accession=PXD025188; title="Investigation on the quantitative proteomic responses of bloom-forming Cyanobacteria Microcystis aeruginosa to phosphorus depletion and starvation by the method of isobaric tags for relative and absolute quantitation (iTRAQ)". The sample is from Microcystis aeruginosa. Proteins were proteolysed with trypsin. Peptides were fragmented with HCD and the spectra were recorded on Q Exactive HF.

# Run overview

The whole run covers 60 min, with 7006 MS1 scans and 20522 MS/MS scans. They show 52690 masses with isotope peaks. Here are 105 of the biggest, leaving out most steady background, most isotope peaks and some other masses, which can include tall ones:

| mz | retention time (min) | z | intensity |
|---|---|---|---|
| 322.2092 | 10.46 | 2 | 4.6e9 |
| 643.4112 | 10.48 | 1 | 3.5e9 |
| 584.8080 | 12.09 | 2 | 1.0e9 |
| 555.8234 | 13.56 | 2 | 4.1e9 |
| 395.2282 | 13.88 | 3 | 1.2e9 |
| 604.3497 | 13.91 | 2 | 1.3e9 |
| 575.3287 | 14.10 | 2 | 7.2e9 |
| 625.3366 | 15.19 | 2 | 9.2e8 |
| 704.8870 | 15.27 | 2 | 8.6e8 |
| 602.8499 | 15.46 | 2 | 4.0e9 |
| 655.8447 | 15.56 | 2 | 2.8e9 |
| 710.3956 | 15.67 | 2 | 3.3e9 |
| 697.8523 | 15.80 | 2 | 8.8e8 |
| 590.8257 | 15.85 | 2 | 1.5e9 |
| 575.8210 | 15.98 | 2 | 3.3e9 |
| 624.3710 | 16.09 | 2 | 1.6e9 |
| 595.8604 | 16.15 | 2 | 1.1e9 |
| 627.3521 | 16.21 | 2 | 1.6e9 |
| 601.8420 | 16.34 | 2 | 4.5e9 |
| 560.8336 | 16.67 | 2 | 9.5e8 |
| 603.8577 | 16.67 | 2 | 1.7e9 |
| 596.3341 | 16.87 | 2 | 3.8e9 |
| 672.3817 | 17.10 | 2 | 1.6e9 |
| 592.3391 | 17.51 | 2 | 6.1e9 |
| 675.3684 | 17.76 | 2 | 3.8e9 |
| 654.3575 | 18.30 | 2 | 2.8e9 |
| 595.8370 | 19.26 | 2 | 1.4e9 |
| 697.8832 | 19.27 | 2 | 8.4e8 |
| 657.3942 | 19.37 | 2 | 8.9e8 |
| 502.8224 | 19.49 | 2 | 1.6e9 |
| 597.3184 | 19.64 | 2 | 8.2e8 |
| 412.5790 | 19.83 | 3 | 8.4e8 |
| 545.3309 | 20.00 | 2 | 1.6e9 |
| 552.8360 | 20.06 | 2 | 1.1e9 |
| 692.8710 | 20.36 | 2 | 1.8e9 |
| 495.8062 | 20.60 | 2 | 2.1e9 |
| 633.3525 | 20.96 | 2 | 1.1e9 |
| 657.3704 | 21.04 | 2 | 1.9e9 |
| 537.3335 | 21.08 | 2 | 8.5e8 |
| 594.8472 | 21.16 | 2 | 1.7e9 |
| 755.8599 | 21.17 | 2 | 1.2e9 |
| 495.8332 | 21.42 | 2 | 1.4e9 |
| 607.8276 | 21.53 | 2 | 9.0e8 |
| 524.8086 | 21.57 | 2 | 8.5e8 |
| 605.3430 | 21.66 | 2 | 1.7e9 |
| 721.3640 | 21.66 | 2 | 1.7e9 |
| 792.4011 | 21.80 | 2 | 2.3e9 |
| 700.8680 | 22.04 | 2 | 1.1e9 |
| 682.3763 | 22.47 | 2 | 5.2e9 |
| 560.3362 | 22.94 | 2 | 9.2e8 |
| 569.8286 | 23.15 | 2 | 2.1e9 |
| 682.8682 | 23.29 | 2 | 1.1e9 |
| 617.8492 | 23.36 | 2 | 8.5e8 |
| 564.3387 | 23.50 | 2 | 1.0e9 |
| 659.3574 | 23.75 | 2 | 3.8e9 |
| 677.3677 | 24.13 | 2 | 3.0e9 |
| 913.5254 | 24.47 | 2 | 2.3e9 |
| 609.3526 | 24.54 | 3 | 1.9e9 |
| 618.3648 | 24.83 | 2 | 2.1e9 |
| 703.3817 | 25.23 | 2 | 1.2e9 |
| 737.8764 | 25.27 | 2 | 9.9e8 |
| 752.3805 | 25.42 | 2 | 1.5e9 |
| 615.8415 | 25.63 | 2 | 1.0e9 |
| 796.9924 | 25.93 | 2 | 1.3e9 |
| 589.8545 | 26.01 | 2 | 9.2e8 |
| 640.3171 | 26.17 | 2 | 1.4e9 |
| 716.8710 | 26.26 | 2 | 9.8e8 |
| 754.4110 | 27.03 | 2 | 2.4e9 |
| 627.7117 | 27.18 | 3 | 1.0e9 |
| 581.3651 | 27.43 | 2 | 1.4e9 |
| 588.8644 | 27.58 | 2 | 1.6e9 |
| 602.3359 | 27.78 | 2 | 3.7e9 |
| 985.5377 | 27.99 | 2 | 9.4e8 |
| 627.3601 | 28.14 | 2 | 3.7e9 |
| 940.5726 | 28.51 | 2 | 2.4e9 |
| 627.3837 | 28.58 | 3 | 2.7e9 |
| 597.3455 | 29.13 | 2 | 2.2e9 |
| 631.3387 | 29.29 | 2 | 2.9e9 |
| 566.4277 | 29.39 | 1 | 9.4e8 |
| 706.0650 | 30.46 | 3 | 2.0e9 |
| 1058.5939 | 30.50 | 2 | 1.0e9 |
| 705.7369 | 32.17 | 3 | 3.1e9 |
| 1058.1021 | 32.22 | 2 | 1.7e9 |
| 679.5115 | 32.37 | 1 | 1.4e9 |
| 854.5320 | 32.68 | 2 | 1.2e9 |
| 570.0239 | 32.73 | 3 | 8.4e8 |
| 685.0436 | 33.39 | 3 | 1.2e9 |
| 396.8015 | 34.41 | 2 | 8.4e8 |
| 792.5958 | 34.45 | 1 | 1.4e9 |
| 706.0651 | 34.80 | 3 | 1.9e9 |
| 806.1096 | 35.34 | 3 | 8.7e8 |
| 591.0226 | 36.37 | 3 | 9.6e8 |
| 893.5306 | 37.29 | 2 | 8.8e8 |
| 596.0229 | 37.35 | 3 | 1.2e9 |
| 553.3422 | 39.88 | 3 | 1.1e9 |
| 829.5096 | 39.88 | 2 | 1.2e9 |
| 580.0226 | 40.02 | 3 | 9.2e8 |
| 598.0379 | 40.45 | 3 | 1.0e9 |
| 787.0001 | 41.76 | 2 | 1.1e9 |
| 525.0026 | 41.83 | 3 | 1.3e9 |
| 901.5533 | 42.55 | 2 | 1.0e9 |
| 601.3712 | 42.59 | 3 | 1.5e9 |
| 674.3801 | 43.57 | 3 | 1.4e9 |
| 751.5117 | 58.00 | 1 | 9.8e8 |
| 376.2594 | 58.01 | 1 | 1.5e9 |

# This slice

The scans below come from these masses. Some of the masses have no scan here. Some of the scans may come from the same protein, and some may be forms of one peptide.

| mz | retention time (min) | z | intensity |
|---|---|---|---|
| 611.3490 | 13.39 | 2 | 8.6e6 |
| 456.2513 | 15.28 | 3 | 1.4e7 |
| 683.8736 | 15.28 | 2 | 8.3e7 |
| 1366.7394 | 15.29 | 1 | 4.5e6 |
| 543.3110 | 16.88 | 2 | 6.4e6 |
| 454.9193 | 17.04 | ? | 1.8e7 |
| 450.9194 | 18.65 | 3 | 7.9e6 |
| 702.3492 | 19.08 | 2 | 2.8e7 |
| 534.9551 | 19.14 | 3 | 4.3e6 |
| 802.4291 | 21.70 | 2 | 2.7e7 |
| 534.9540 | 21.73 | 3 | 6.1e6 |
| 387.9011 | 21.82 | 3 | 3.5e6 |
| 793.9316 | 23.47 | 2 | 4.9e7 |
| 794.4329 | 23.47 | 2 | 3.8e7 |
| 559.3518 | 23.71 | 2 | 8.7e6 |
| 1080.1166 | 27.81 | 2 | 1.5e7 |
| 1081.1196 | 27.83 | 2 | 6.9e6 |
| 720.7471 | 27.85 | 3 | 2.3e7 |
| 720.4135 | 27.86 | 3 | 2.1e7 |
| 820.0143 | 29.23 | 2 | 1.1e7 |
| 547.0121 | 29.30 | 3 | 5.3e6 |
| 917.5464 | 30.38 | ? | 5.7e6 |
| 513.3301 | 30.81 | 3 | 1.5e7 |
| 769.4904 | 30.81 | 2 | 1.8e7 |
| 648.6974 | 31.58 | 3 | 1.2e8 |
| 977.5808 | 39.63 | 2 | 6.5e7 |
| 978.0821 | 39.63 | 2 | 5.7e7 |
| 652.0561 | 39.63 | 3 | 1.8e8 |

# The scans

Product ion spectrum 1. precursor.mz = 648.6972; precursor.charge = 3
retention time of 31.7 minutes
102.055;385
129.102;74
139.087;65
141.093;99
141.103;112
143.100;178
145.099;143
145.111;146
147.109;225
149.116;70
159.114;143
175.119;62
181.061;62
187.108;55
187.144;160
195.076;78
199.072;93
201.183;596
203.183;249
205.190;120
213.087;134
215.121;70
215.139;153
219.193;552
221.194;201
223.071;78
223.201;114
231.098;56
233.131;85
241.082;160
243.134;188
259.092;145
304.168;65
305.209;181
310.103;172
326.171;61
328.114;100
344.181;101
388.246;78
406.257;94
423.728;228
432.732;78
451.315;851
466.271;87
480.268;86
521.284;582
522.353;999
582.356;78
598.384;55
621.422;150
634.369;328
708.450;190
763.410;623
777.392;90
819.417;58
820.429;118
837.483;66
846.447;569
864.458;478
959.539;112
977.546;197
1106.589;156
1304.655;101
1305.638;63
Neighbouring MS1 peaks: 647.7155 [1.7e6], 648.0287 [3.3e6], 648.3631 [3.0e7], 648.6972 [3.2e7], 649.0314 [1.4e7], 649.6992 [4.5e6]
Peaks accounted for:
  522.353 y2
  451.315 y1
  763.410 b4
  521.284 b2
  846.447 b5-H2O
  864.458 b5
  102.055 immonium E
  634.369 b3
  977.546 b6
  708.450 y4
  243.134 internal LE
  305.209 cleaved tag
  187.144 internal TL-CO
  241.082 internal EE-H2O
  1106.589 b7
  215.139 internal TL
  621.422 y3
  259.092 internal EE
  159.114 internal SV-CO
  213.087 internal ET-H2O
  959.539 b6-H2O
  344.181 internal LET
  1304.655 b9-H2O
  406.257 b1
  837.483 y5
  326.171 internal LET-H2O
  231.098 internal ET
  187.108 internal SV
Peptide candidates: {"[iTRAQ8plex]-TDLETLEESVAK[iTRAQ8plex] with an M+1 precursor": "confident, 99%"}
From: Adenylyl-sulfate kinase (cysC, B0JL16)

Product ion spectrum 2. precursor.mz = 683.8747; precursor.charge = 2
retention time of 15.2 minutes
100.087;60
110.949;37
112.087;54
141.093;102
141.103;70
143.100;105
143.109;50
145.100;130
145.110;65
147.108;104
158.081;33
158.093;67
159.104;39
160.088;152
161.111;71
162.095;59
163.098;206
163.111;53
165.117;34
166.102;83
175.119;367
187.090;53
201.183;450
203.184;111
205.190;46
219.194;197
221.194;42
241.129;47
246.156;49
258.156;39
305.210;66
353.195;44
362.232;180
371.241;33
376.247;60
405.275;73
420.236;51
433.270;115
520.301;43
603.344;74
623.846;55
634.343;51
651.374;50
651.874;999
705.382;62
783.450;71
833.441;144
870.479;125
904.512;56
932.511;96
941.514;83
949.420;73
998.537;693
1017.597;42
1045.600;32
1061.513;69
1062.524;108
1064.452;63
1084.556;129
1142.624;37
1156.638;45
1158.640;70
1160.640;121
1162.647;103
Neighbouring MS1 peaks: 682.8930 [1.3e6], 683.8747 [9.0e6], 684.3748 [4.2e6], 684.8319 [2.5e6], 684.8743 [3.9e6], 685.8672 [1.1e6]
Peaks accounted for:
  651.874 p-CH4SO++
  175.119 y1
  362.232 b1
  833.441 b7
  870.479 y9-CH4SO
  433.270 b2
  932.511 b8
  941.514 y10-CH4SO
  405.275 a2
  783.450 y8-CH4SO
  158.093 y1-NH3
  305.210 cleaved tag
  705.382 b6
  904.512 a8
  112.087 immonium R-NH3
  634.343 b5
  520.301 b3
  1017.597 a9
  258.156 y2-CH4SO
  371.241 y3-CH4SO
  1045.600 b9
Peptide candidates: {"[iTRAQ8plex]-GASGGAQVIM[Oxidation]R": "confident, 99%"}
From: Small ribosomal subunit protein uS5 (rpsE, B0JHY7)

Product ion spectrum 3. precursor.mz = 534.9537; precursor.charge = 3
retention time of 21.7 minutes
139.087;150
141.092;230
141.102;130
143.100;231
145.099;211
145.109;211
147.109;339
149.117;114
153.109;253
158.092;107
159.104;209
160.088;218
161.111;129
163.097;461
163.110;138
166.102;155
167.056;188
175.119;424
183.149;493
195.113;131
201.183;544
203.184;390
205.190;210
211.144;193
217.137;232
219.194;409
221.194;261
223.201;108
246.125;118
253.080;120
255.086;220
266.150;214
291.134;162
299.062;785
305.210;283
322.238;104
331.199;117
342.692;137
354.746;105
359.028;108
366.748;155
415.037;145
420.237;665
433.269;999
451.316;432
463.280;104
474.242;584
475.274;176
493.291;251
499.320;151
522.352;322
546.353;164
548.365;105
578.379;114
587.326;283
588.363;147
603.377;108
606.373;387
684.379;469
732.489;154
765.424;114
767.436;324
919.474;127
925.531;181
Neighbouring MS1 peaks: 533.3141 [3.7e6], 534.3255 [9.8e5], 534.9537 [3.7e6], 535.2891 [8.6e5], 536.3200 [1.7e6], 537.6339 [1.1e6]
Peaks accounted for:
  433.269 b1
  474.242 y4
  684.379 y6
  175.119 y1
  587.326 y5
  305.210 cleaved tag
  546.353 b2
  342.692 y6++
  919.474 b6
  603.377 b3
  158.092 y1-NH3
Peptide candidates: {"[iTRAQ8plex]-QLGSDNPLNNAR": "confident, 99%"}
From: Small ribosomal subunit protein uS5 (rpsE, B0JHY7)

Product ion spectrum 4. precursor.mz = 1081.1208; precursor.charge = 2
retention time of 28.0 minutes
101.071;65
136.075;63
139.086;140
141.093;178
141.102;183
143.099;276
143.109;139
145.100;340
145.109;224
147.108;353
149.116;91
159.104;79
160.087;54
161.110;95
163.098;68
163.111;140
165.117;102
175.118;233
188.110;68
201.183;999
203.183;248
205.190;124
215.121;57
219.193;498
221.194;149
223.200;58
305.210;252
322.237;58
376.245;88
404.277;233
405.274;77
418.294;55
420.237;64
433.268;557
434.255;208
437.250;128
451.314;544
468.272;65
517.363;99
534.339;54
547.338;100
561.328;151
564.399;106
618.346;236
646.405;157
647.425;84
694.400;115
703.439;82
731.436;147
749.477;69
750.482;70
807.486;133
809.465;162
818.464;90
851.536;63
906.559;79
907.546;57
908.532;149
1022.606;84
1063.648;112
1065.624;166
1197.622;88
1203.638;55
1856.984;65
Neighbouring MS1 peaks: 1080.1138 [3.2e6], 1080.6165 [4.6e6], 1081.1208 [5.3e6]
Peaks accounted for:
  433.268 b1
  451.314 y1
  305.210 cleaved tag
  618.346 b3
  561.328 b2
  731.436 b4
  564.399 y2
  818.464 b5
  703.439 a4
  405.274 a1
  750.482 y4 13C
  749.477 y4
  101.071 immonium Q
  136.075 immonium Y
Peptide candidates: {"[iTRAQ8plex]-QQGISYSQLTGQLK[iTRAQ8plex] with an M+2 precursor": "confident, 98%"}
From: Large ribosomal subunit protein bL20 (rplT, B0JSJ8)

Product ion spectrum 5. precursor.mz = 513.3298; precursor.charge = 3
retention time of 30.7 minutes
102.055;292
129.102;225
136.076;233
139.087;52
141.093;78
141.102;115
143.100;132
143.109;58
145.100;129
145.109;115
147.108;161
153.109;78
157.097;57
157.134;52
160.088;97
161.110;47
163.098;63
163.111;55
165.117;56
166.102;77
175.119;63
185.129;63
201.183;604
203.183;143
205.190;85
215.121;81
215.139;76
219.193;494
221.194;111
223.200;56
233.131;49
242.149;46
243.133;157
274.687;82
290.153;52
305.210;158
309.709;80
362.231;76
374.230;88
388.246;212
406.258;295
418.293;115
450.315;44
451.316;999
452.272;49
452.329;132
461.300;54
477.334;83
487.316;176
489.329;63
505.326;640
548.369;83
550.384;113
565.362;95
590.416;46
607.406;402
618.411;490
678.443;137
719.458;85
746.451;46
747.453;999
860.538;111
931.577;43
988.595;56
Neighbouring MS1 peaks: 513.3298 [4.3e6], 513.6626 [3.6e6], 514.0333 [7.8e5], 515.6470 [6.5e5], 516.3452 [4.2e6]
Peaks accounted for:
  747.453 b4
  451.316 y1
  505.326 b2
  618.411 b3
  607.406 y3
  406.258 b1
  102.055 immonium E
  129.102 internal GV-CO
  487.316 b2-H2O
  305.210 cleaved tag
  243.133 internal LE
  678.443 y4
  550.384 y2
  860.538 b5
  719.458 a4
  477.334 a2
  215.139 internal LE-CO
  185.129 internal LA
  157.097 internal GV
  988.595 b7
  157.134 internal LA-CO
  452.272 y6-NH3++
  590.416 a3
  242.149 internal LAG
  931.577 b6
Peptide candidates: {"[iTRAQ8plex]-TVLELAGVK[iTRAQ8plex]": "confident, 99%"}
From: Small ribosomal subunit protein uS5 (rpsE, B0JHY7)

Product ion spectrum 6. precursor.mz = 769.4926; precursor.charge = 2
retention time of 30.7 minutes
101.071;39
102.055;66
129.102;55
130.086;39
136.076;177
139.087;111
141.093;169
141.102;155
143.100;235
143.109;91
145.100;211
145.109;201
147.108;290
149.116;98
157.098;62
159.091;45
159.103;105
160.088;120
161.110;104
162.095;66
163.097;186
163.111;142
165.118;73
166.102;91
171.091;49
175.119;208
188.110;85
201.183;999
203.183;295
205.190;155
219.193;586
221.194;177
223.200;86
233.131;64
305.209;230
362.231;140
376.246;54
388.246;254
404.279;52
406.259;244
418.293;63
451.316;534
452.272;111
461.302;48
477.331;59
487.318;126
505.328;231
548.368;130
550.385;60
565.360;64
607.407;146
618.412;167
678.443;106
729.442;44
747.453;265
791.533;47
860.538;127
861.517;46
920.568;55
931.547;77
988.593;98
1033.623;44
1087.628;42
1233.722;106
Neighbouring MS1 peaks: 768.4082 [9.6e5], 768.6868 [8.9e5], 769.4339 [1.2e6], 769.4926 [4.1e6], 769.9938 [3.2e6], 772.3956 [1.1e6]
Same neutral mass as scan 5, in a different charge state and at about the same time. Shared peaks include that scan's b3, b4, b5, b7, y1, y2, y3 and y4.
Peaks accounted for:
  451.316 y1
  747.453 b4
  406.259 b1
  505.328 b2
  305.209 cleaved tag
  618.412 b3
  607.407 y3
  860.538 b5
  487.318 b2-H2O
  452.272 y6-NH3++
  678.443 y4
  988.593 b7
  102.055 immonium E
  550.385 y2
  477.331 a2
  920.568 y6
  791.533 y5
  729.442 b4-H2O
Peptide candidates: {"[iTRAQ8plex]-TVLELAGVK[iTRAQ8plex]": "confident, 99%"}
From: Small ribosomal subunit protein uS5 (rpsE, B0JHY7)

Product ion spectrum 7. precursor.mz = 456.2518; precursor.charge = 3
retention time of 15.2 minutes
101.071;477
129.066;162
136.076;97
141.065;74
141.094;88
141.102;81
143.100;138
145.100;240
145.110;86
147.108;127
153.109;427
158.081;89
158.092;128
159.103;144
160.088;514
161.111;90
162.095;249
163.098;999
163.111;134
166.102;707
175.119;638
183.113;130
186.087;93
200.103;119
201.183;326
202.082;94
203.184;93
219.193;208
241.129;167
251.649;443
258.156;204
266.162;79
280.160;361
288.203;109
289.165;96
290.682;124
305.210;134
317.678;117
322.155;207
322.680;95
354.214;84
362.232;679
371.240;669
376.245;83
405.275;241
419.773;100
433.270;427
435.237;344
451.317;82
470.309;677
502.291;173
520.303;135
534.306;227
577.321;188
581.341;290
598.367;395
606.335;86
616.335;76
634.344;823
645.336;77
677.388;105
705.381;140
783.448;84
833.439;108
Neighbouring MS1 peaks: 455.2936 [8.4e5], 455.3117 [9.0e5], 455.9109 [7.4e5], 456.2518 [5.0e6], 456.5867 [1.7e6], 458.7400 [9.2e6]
Same neutral mass as scan 2, at another charge and at about the same time. Shared peaks include scan 2's b1, b2, b3, b5, b6, b7 and y1.
Peaks accounted for:
  634.344 b5
  362.232 b1
  470.309 y4-CH4SO
  371.240 y3-CH4SO
  175.119 y1
  101.071 immonium Q
  433.270 b2
  598.367 y5-CH4SO
  435.237 y3
  405.275 a2
  534.306 y4
  322.155 y2
  258.156 y2-CH4SO
  577.321 b4
  502.291 b3-H2O
  705.381 b6
  520.303 b3
  305.210 cleaved tag
  158.092 y1-NH3
  833.439 b7
  677.388 a6
  202.082 internal SGG
  186.087 internal GGA
  783.448 y8-CH4SO
  645.336 y5-NH3
  616.335 b5-H2O
Peptide candidates: {"[iTRAQ8plex]-GASGGAQVIM[Oxidation]R": "confident, 99%"}
From: Small ribosomal subunit protein uS5 (rpsE, B0JHY7)

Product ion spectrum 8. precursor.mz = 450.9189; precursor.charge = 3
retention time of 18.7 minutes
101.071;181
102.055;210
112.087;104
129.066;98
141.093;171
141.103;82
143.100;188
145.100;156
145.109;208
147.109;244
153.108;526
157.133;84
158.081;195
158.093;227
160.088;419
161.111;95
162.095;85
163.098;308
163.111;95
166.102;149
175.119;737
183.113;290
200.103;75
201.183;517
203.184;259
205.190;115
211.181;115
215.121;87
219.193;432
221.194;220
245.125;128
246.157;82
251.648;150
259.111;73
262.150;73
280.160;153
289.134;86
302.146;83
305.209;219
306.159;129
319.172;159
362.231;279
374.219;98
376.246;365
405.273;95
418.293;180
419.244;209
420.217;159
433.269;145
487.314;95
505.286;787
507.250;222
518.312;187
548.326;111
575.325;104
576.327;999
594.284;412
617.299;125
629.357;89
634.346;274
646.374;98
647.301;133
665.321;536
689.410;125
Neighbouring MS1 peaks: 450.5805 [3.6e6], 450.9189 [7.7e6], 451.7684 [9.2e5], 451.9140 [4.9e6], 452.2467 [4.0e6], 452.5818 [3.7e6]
Compared with scan 7, this peptide measures about 16.00 Da lighter. The peaks in common include that scan's b1, b2, b5 and y1. Moved by the same mass: that scan's y2 to 306.159, y3 to 419.244, y4 to 518.312.
Peaks accounted for:
  175.119 y1
  362.231 b1
  634.346 b5
  158.093 y1-NH3
  419.244 y3
  518.312 y4
  101.071 immonium Q
  433.269 b2
  306.159 y2
  112.087 immonium R-NH3
  646.374 y5
  405.273 a2
  289.134 y2-NH3
Peptide candidates: {"[iTRAQ8plex]-GASGGAQVIMR": "confident, 99%"}
From: Small ribosomal subunit protein uS5 (rpsE, B0JHY7)

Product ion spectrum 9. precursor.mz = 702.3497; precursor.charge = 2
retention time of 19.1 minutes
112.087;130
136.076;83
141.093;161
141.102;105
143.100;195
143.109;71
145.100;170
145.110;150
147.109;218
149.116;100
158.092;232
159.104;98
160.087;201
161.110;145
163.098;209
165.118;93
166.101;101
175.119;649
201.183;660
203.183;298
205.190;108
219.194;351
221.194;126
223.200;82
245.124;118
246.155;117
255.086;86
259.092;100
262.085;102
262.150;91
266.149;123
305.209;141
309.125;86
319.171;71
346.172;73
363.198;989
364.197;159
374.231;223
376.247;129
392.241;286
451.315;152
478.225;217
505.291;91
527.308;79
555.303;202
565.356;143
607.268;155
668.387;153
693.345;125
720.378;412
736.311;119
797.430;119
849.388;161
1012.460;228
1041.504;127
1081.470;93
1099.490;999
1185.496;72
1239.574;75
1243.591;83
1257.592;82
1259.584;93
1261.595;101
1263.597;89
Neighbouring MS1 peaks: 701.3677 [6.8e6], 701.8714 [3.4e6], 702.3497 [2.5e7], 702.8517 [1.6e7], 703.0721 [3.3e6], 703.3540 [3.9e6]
Peaks accounted for:
  363.198 y3
  175.119 y1
  392.241 b1
  158.092 y1-NH3
  1012.460 y8
  478.225 y4
  555.303 b2
  849.388 y7
  607.268 y5
  668.387 b3
  112.087 immonium R-NH3
  1041.504 b6
  693.345 p-H2O++
  797.430 b4
  736.311 y6
  245.124 y2-NH3
  262.150 y2
  136.076 immonium Y
  527.308 a2
  346.172 y3-NH3
Peptide candidates: {"[iTRAQ8plex]-SYLEEDTSR": "confident, 99%"}
From: Aminopeptidase N (MAE_31480, B0JLE6)

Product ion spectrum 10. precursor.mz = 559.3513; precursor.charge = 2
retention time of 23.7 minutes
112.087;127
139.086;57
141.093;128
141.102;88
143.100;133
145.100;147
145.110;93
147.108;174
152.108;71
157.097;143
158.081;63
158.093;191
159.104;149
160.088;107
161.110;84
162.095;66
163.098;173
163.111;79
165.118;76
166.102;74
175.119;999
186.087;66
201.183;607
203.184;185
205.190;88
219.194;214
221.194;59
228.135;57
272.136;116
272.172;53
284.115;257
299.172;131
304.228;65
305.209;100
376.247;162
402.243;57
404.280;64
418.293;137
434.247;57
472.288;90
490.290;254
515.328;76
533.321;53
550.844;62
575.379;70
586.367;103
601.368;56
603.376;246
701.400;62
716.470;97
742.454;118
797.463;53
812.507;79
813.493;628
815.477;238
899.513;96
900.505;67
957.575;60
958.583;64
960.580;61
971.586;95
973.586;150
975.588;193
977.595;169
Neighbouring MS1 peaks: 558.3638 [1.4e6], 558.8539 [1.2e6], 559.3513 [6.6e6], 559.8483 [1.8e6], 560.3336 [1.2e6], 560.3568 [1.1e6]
Peaks accounted for:
  175.119 y1
  490.290 b2
  603.376 b3
  158.093 y1-NH3
  376.247 b1
  112.087 immonium R-NH3
  742.454 y6
  272.136 y2-NH3
  305.209 cleaved tag
  812.507 b5-NH3
  515.328 y4
  575.379 a3
  550.844 p-NH3++
  402.243 y3
Peptide candidates: {"[iTRAQ8plex]-ANILLNR": "fairly confident, 90%", "[iTRAQ8plex]-ANLIINR": "doubtful, 10%"}
From: Large ribosomal subunit protein bL20 (rplT, B0JSJ8) (or a close relative)

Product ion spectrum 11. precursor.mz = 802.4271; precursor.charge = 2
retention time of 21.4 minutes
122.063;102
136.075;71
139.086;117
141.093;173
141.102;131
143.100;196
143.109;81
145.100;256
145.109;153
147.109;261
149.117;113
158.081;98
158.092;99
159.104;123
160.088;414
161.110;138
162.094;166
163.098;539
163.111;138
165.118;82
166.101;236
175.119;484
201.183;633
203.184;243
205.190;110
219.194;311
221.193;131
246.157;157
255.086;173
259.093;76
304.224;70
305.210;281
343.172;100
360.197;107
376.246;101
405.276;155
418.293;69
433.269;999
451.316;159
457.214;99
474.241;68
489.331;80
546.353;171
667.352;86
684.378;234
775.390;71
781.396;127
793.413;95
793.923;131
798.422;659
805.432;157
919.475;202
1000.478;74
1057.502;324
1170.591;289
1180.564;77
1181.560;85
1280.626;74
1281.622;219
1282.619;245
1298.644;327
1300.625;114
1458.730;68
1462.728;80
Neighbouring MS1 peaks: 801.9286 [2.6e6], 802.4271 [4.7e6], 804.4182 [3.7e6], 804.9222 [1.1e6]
Peaks accounted for:
  433.269 b1
  798.422 y7
  175.119 y1
  1057.502 y10
  1170.591 y11
  305.210 cleaved tag
  684.378 y6
  919.475 b6
  546.353 b2
  246.157 y2
  805.432 b5
  405.276 a1
  781.396 y7-NH3
  360.197 y3
  343.172 y3-NH3
  457.214 y4-NH3
  158.092 y1-NH3
  793.413 p-NH3++
  667.352 y6-NH3
  1000.478 y9
  474.241 y4
Peptide candidates: {"[iTRAQ8plex]-QLGSDNPLNNAR with an M+1 precursor": "confident, 99%"}
From: Small ribosomal subunit protein uS5 (rpsE, B0JHY7)

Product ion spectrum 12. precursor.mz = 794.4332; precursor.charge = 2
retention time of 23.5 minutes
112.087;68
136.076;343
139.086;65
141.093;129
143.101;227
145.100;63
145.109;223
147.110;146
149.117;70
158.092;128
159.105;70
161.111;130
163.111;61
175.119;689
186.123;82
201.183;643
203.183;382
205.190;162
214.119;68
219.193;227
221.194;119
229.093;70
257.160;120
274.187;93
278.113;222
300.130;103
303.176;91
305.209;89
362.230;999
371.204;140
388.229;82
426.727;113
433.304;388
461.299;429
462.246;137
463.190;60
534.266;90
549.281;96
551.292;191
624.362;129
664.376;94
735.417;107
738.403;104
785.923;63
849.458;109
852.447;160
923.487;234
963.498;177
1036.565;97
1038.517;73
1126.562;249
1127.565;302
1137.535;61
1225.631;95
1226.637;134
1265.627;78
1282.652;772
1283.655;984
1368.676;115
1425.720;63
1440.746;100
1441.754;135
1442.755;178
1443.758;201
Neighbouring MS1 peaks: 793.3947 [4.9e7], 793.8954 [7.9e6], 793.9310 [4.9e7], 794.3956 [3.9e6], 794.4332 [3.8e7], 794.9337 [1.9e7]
Peaks accounted for:
  362.230 b1
  175.119 y1
  461.299 b2
  433.304 a2
  136.076 immonium Y
  1127.565 y9 13C
  1126.562 y9
  923.487 b6
  278.113 internal YN
  551.292 y4
  963.498 y8
  852.447 b5
  371.204 y3-NH3
  1226.637 y10 13C
  624.362 b3
  158.092 y1-NH3
  257.160 y2-NH3
  849.458 y7
  735.417 y6
  738.403 b4
  300.130 internal NNA
  1036.565 b7
  1225.631 y10
  664.376 y5
  274.187 y2
  534.266 y4-NH3
  305.209 cleaved tag
  388.229 y3
  186.123 internal NV-CO
  229.093 internal NN
  112.087 immonium R-NH3
  214.119 internal NV
  463.190 internal YNNA
Peptide candidates: {"[iTRAQ8plex]-GVYNNAIYNVR with an M+1 precursor": "confident, 99%"}
From: Uncharacterized protein (MAE_03100, B0JMW8)

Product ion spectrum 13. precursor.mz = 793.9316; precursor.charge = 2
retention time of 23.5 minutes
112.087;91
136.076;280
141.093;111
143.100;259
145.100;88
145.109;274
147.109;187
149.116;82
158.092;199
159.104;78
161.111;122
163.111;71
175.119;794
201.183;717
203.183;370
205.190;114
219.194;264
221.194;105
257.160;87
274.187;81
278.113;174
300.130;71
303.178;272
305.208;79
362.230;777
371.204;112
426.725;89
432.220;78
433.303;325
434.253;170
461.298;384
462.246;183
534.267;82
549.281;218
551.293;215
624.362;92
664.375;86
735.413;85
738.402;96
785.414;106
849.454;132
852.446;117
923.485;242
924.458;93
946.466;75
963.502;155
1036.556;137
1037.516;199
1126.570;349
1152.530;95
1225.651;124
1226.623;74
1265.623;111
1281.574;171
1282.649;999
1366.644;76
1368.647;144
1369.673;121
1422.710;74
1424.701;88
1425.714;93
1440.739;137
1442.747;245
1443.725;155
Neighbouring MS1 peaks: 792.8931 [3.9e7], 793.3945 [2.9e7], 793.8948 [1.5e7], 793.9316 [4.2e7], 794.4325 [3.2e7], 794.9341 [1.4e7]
Peaks accounted for:
  175.119 y1
  362.230 b1
  461.298 b2
  1126.570 y9
  433.303 a2
  136.076 immonium Y
  923.485 b6
  551.293 y4
  158.092 y1-NH3
  278.113 internal YN
  963.502 y8
  1036.556 b7
  849.454 y7
  1225.651 y10
  852.446 b5
  371.204 y3-NH3
  785.414 p-NH3++
  738.402 b4
  624.362 b3
  112.087 immonium R-NH3
  257.160 y2-NH3
  664.375 y5
  735.413 y6
  534.267 y4-NH3
  274.187 y2
  946.466 y8-NH3
  300.130 internal NNA
Peptide candidates: {"[iTRAQ8plex]-GVYNNAIYNVR": "confident, 99%"}
From: Uncharacterized protein (MAE_03100, B0JMW8)

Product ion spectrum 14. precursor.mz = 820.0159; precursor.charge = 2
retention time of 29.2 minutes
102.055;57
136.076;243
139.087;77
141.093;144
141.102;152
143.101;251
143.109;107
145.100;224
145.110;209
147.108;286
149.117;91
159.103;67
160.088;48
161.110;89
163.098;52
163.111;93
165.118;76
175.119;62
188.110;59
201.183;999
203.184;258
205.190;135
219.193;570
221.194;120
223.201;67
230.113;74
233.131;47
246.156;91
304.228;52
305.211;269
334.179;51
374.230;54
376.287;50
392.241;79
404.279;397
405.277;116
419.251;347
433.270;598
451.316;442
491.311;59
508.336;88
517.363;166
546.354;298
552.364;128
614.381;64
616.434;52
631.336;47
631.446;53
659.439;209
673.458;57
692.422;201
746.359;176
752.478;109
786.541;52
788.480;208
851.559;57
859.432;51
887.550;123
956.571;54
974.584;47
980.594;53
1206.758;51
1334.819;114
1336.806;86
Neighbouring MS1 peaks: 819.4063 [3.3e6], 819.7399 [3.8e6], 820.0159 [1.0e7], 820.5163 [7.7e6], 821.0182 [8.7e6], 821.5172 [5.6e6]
Peaks accounted for:
  433.270 b1
  451.316 y1
  546.354 b2
  305.211 cleaved tag
  659.439 b3
  788.480 b4
  552.364 y2
  887.550 b5
  405.277 a1
  752.478 y4
  851.559 y5
  102.055 immonium E
  956.571 b6-H2O
  631.446 a3
  980.594 y6
  1206.758 y8
  974.584 b6
Peptide candidates: {"[iTRAQ8plex]-QLIEVSLTK[iTRAQ8plex]": "confident, 99%"}
From: Small ribosomal subunit protein uS5 (rpsE, B0JHY7)

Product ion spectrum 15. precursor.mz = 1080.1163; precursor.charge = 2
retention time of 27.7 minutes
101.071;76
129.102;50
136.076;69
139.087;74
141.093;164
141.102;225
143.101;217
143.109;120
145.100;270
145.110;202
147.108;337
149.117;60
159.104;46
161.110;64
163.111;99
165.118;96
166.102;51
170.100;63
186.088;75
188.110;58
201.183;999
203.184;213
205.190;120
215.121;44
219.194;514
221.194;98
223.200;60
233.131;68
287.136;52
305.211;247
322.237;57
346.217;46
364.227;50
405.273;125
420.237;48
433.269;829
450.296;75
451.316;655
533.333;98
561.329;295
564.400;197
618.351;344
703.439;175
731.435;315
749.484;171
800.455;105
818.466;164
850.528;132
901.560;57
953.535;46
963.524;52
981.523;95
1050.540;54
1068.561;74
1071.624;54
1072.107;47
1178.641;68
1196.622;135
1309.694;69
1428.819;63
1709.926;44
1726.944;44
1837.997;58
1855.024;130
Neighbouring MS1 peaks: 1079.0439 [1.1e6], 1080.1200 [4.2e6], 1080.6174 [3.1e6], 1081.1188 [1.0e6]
Peaks accounted for:
  433.269 b1
  451.316 y1
  618.351 b3
  731.435 b4
  561.329 b2
  305.211 cleaved tag
  564.400 y2
  703.439 a4
  749.484 y4
  818.466 b5
  1196.622 b8
  850.528 y5
  405.273 a1
  800.455 b5-H2O
  533.333 a2
  981.523 b6
  101.071 immonium Q
  186.088 internal QG
  1068.561 b7
  1309.694 b9
  136.076 immonium Y
  1050.540 b7-H2O
  287.136 internal TGQ
  963.524 b6-H2O
  953.535 a6
  1709.926 y13-NH3
  1726.944 y13
Peptide candidates: {"[iTRAQ8plex]-QQGISYSQLTGQLK[iTRAQ8plex]": "confident, 99%"}
From: Large ribosomal subunit protein bL20 (rplT, B0JSJ8)

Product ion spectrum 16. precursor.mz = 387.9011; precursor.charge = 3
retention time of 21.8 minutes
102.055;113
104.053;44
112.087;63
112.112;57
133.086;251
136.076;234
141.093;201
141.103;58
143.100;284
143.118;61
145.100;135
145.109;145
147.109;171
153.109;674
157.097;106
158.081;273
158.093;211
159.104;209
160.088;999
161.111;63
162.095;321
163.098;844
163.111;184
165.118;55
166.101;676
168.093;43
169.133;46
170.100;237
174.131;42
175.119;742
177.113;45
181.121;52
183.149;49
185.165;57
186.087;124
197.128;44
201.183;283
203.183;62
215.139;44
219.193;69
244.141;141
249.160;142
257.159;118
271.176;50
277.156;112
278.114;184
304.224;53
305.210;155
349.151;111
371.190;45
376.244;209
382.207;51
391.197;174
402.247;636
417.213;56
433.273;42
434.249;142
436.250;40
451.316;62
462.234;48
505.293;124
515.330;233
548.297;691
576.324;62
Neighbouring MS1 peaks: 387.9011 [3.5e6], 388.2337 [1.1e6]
Peaks accounted for:
  175.119 y1
  548.297 b3
  402.247 y4
  515.330 y5
  158.093 y1-NH3
  376.244 b1
  305.210 cleaved tag
  257.159 y2-NH3
  112.087 immonium R-NH3
  433.273 b2
Peptide candidates: {"[iTRAQ8plex]-AGDVIGAVR": "fairly confident, 85%"}
From: Small ribosomal subunit protein uS5 (rpsE, B0JHY7)

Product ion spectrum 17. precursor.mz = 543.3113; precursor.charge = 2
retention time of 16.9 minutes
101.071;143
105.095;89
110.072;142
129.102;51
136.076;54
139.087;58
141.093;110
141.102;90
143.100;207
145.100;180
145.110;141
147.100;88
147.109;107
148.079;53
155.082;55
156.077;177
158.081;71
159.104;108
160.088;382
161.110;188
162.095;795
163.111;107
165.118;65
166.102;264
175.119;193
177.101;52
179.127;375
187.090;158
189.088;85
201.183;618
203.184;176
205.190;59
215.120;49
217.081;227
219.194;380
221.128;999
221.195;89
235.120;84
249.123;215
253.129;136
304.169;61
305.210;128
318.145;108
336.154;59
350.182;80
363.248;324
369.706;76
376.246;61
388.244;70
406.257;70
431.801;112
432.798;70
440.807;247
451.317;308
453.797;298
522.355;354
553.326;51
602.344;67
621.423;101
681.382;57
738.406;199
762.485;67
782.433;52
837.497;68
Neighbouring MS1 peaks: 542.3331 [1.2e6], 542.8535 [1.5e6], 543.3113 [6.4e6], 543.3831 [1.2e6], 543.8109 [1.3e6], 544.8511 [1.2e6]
Peaks accounted for:
  221.128 a2
  522.355 y2
  451.317 y1
  249.123 b2
  305.210 cleaved tag
  318.145 b3-H2O
  621.423 y3
  837.497 y5
  336.154 b3
Peptide candidates: {"TFSEVAK[iTRAQ8plex]": "leaning, 70%"}
From: Small ribosomal subunit protein uS5 (rpsE, B0JHY7), if the peptide is right

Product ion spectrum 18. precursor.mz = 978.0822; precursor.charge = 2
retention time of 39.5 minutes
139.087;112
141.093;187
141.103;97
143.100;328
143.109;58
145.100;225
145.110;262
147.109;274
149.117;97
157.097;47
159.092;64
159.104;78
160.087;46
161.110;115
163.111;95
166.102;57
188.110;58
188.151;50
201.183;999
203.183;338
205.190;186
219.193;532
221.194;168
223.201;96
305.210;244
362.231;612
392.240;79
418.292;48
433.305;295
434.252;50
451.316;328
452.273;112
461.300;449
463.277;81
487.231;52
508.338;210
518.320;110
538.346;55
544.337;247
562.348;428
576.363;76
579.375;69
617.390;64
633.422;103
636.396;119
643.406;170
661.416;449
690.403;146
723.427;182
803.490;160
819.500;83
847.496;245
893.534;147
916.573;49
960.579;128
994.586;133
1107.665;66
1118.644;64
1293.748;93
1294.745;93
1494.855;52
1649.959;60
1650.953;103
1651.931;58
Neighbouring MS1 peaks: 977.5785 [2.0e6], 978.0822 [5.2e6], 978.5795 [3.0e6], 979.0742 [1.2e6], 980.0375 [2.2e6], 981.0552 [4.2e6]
Peaks accounted for:
  362.231 b1
  661.416 b4
  461.300 b2
  562.348 b3
  451.316 y1
  433.305 a2
  544.337 b3-H2O
  847.496 b5
  305.210 cleaved tag
  508.338 y2
  723.427 y5
  643.406 b4-H2O
  893.534 y7
  994.586 y8
  960.579 b6
  636.396 y4
  633.422 a4
  1294.745 y10 13C
  1293.748 y10
  819.500 a5
  579.375 y3
  1107.665 y9
  1118.644 b8
  159.092 immonium W
Peptide candidates: {"[iTRAQ8plex]-GVTVWLTGLSGAGK[iTRAQ8plex] with an M+1 precursor": "confident, 99%"}
From: Adenylyl-sulfate kinase (cysC, B0JL16)

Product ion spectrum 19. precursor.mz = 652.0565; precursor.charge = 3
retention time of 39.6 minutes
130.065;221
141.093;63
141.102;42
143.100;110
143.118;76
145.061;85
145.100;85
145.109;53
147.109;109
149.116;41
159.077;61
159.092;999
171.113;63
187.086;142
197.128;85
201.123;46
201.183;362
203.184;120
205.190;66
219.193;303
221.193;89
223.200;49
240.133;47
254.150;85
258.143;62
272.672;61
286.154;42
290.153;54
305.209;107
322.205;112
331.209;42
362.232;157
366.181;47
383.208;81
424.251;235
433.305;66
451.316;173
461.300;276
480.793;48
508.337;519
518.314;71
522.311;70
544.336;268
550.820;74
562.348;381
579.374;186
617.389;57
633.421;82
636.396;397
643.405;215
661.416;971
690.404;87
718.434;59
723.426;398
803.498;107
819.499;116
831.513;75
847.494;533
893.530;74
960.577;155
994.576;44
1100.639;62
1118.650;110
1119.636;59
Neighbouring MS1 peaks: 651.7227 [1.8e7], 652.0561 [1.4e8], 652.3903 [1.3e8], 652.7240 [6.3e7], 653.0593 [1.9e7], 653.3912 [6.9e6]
Peaks accounted for:
  159.092 immonium W
  661.416 b4
  847.494 b5
  508.337 y2
  723.426 y5
  636.396 y4
  562.348 b3
  461.300 b2
  544.336 b3-H2O
  643.405 b4-H2O
  579.374 y3
  451.316 y1
  362.232 b1
  960.577 b6
  819.499 a5
  1118.650 b8
  305.209 cleaved tag
  145.061 internal SG
  633.421 a4
  143.118 internal GL-CO
  893.530 y7
  433.305 a2
  171.113 internal GL
  258.143 internal GLS
  1100.639 b8-H2O
  159.077 internal TG
  240.133 internal GLS-H2O
  201.123 internal VT
  994.576 y8
  286.154 internal VW
Peptide candidates: {"[iTRAQ8plex]-GVTVWLTGLSGAGK[iTRAQ8plex]": "confident, 99%"}
From: Adenylyl-sulfate kinase (cysC, B0JL16)

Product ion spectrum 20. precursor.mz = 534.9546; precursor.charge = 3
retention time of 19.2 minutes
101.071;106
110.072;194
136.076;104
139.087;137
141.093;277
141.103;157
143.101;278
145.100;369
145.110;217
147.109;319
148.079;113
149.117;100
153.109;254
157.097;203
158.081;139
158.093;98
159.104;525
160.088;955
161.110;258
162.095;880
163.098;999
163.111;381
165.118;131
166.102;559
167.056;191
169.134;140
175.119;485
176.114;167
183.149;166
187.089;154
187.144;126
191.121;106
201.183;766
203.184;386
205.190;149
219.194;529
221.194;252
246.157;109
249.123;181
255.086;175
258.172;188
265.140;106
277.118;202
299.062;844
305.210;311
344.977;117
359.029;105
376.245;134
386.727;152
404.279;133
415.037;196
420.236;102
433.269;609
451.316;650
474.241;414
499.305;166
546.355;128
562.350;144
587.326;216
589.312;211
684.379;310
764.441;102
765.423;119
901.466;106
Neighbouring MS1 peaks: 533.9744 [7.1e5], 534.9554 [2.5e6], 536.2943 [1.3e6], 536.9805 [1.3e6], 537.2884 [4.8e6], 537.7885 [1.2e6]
The same precursor as scan 3, but 3 min earlier. The peaks in common include scan 3's b1, b2, y1, y4, y5 and y6.
Peaks accounted for:
  433.269 b1
  175.119 y1
  474.241 y4
  684.379 y6
  587.326 y5
  546.355 b2
  246.157 y2
  101.071 immonium Q
  901.466 b6-H2O
  158.093 y1-NH3
Peptide candidates: {"[iTRAQ8plex]-QLGSDNPLNNAR": "fairly confident, 90%"}
From: Small ribosomal subunit protein uS5 (rpsE, B0JHY7)

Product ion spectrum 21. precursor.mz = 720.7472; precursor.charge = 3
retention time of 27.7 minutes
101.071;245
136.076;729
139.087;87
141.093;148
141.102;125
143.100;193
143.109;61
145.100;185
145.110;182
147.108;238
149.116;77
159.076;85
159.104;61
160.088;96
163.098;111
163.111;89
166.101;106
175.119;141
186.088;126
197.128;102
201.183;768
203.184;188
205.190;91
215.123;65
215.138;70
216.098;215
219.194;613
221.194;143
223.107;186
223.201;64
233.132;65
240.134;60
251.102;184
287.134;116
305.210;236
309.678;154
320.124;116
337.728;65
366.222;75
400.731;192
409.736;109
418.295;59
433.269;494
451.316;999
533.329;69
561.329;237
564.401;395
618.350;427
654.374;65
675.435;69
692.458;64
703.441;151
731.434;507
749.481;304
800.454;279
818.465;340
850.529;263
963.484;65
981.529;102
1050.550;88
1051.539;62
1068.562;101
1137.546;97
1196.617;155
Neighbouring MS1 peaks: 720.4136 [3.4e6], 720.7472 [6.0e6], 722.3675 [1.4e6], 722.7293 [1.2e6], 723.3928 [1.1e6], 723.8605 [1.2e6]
Peaks accounted for:
  451.316 y1
  136.076 immonium Y
  731.434 b4
  433.269 b1
  618.350 b3
  564.401 y2
  818.465 b5
  749.481 y4
  800.454 b5-H2O
  850.529 y5
  101.071 immonium Q
  561.329 b2
  305.210 cleaved tag
  216.098 internal SQ
  223.107 internal SY-CO
  251.102 internal SY
  1196.617 b8
  703.441 a4
  186.088 internal QG
  287.134 internal TGQ
  981.529 b6
  197.128 internal LT-H2O
  1068.562 b7
  1050.550 b7-H2O
  159.076 internal TG
  215.138 internal LT
  675.435 y3-NH3
  533.329 a2
  692.458 y3
  1051.539 b7-NH3
Peptide candidates: {"[iTRAQ8plex]-QQGISYSQLTGQLK[iTRAQ8plex] with an M+1 precursor": "confident, 99%"}
From: Large ribosomal subunit protein bL20 (rplT, B0JSJ8)

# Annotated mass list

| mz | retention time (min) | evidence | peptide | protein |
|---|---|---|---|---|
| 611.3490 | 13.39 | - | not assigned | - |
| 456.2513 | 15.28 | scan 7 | [iTRAQ8plex]-GASGGAQVIM[Oxidation]R | rpsE |
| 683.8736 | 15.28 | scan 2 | [iTRAQ8plex]-GASGGAQVIM[Oxidation]R | rpsE |
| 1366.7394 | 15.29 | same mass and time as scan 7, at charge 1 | [iTRAQ8plex]-GASGGAQVIM[Oxidation]R | rpsE |
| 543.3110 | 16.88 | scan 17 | TFSEVAK[iTRAQ8plex] (uncertain) | rpsE, if the peptide is right |
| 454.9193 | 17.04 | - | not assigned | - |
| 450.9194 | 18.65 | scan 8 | [iTRAQ8plex]-GASGGAQVIMR | rpsE |
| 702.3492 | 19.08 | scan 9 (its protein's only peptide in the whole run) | [iTRAQ8plex]-SYLEEDTSR | Aminopeptidase N (B0JLE6) (rests on one peptide) |
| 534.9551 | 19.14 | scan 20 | [iTRAQ8plex]-QLGSDNPLNNAR | rpsE |
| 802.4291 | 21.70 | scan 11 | [iTRAQ8plex]-QLGSDNPLNNAR with an M+1 precursor | rpsE |
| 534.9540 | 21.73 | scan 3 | [iTRAQ8plex]-QLGSDNPLNNAR | rpsE |
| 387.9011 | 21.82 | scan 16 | [iTRAQ8plex]-AGDVIGAVR | rpsE |
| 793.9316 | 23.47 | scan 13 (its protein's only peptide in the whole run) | [iTRAQ8plex]-GVYNNAIYNVR | Uncharacterized protein (B0JMW8) (rests on one peptide) |
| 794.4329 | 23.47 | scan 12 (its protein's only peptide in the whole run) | [iTRAQ8plex]-GVYNNAIYNVR with an M+1 precursor | Uncharacterized protein (B0JMW8) (rests on one peptide) |
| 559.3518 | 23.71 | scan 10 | [iTRAQ8plex]-ANILLNR | rplT (or a close relative) |
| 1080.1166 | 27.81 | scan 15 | [iTRAQ8plex]-QQGISYSQLTGQLK[iTRAQ8plex] | rplT |
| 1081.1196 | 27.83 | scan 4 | [iTRAQ8plex]-QQGISYSQLTGQLK[iTRAQ8plex] with an M+2 precursor | rplT |
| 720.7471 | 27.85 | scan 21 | [iTRAQ8plex]-QQGISYSQLTGQLK[iTRAQ8plex] with an M+1 precursor | rplT |
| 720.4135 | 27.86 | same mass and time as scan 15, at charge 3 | [iTRAQ8plex]-QQGISYSQLTGQLK[iTRAQ8plex] | rplT |
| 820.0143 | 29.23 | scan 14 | [iTRAQ8plex]-QLIEVSLTK[iTRAQ8plex] | rpsE |
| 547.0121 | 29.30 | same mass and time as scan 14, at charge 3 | [iTRAQ8plex]-QLIEVSLTK[iTRAQ8plex] | rpsE |
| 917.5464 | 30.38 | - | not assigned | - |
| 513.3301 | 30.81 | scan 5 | [iTRAQ8plex]-TVLELAGVK[iTRAQ8plex] | rpsE |
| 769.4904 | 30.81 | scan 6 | [iTRAQ8plex]-TVLELAGVK[iTRAQ8plex] | rpsE |
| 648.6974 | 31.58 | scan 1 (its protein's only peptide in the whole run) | [iTRAQ8plex]-TDLETLEESVAK[iTRAQ8plex] with an M+1 precursor | cysC (rests on one peptide) |
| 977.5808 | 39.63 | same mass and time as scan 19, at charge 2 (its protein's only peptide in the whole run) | [iTRAQ8plex]-GVTVWLTGLSGAGK[iTRAQ8plex] | cysC (rests on one peptide) |
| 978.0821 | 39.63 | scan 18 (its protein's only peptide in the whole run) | [iTRAQ8plex]-GVTVWLTGLSGAGK[iTRAQ8plex] with an M+1 precursor | cysC (rests on one peptide) |
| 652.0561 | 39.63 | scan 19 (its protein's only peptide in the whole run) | [iTRAQ8plex]-GVTVWLTGLSGAGK[iTRAQ8plex] | cysC (rests on one peptide) |

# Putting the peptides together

- Scans 1, 18 and 19: 2 peptides of Adenylyl-sulfate kinase (cysC, B0JL16). These scans cover residues 5-18 and 153-164 of its 181 residues.
- Scans 2, 3, 5, 6, 7, 8, 11, 14, 16 and 20: 5 peptides of Small ribosomal subunit protein uS5 (rpsE, B0JHY7). These scans cover residues 59-67, 76-84, 94-104, 120-128 and 134-145 of its 173 residues. Scan 17 may belong here too.
- Scans 4, 10, 15 and 21: 2 peptides of Large ribosomal subunit protein bL20 (rplT, B0JSJ8). These scans cover residues 71-84 and 86-92 of its 115 residues. 1 of the peptides could also come from a close relative.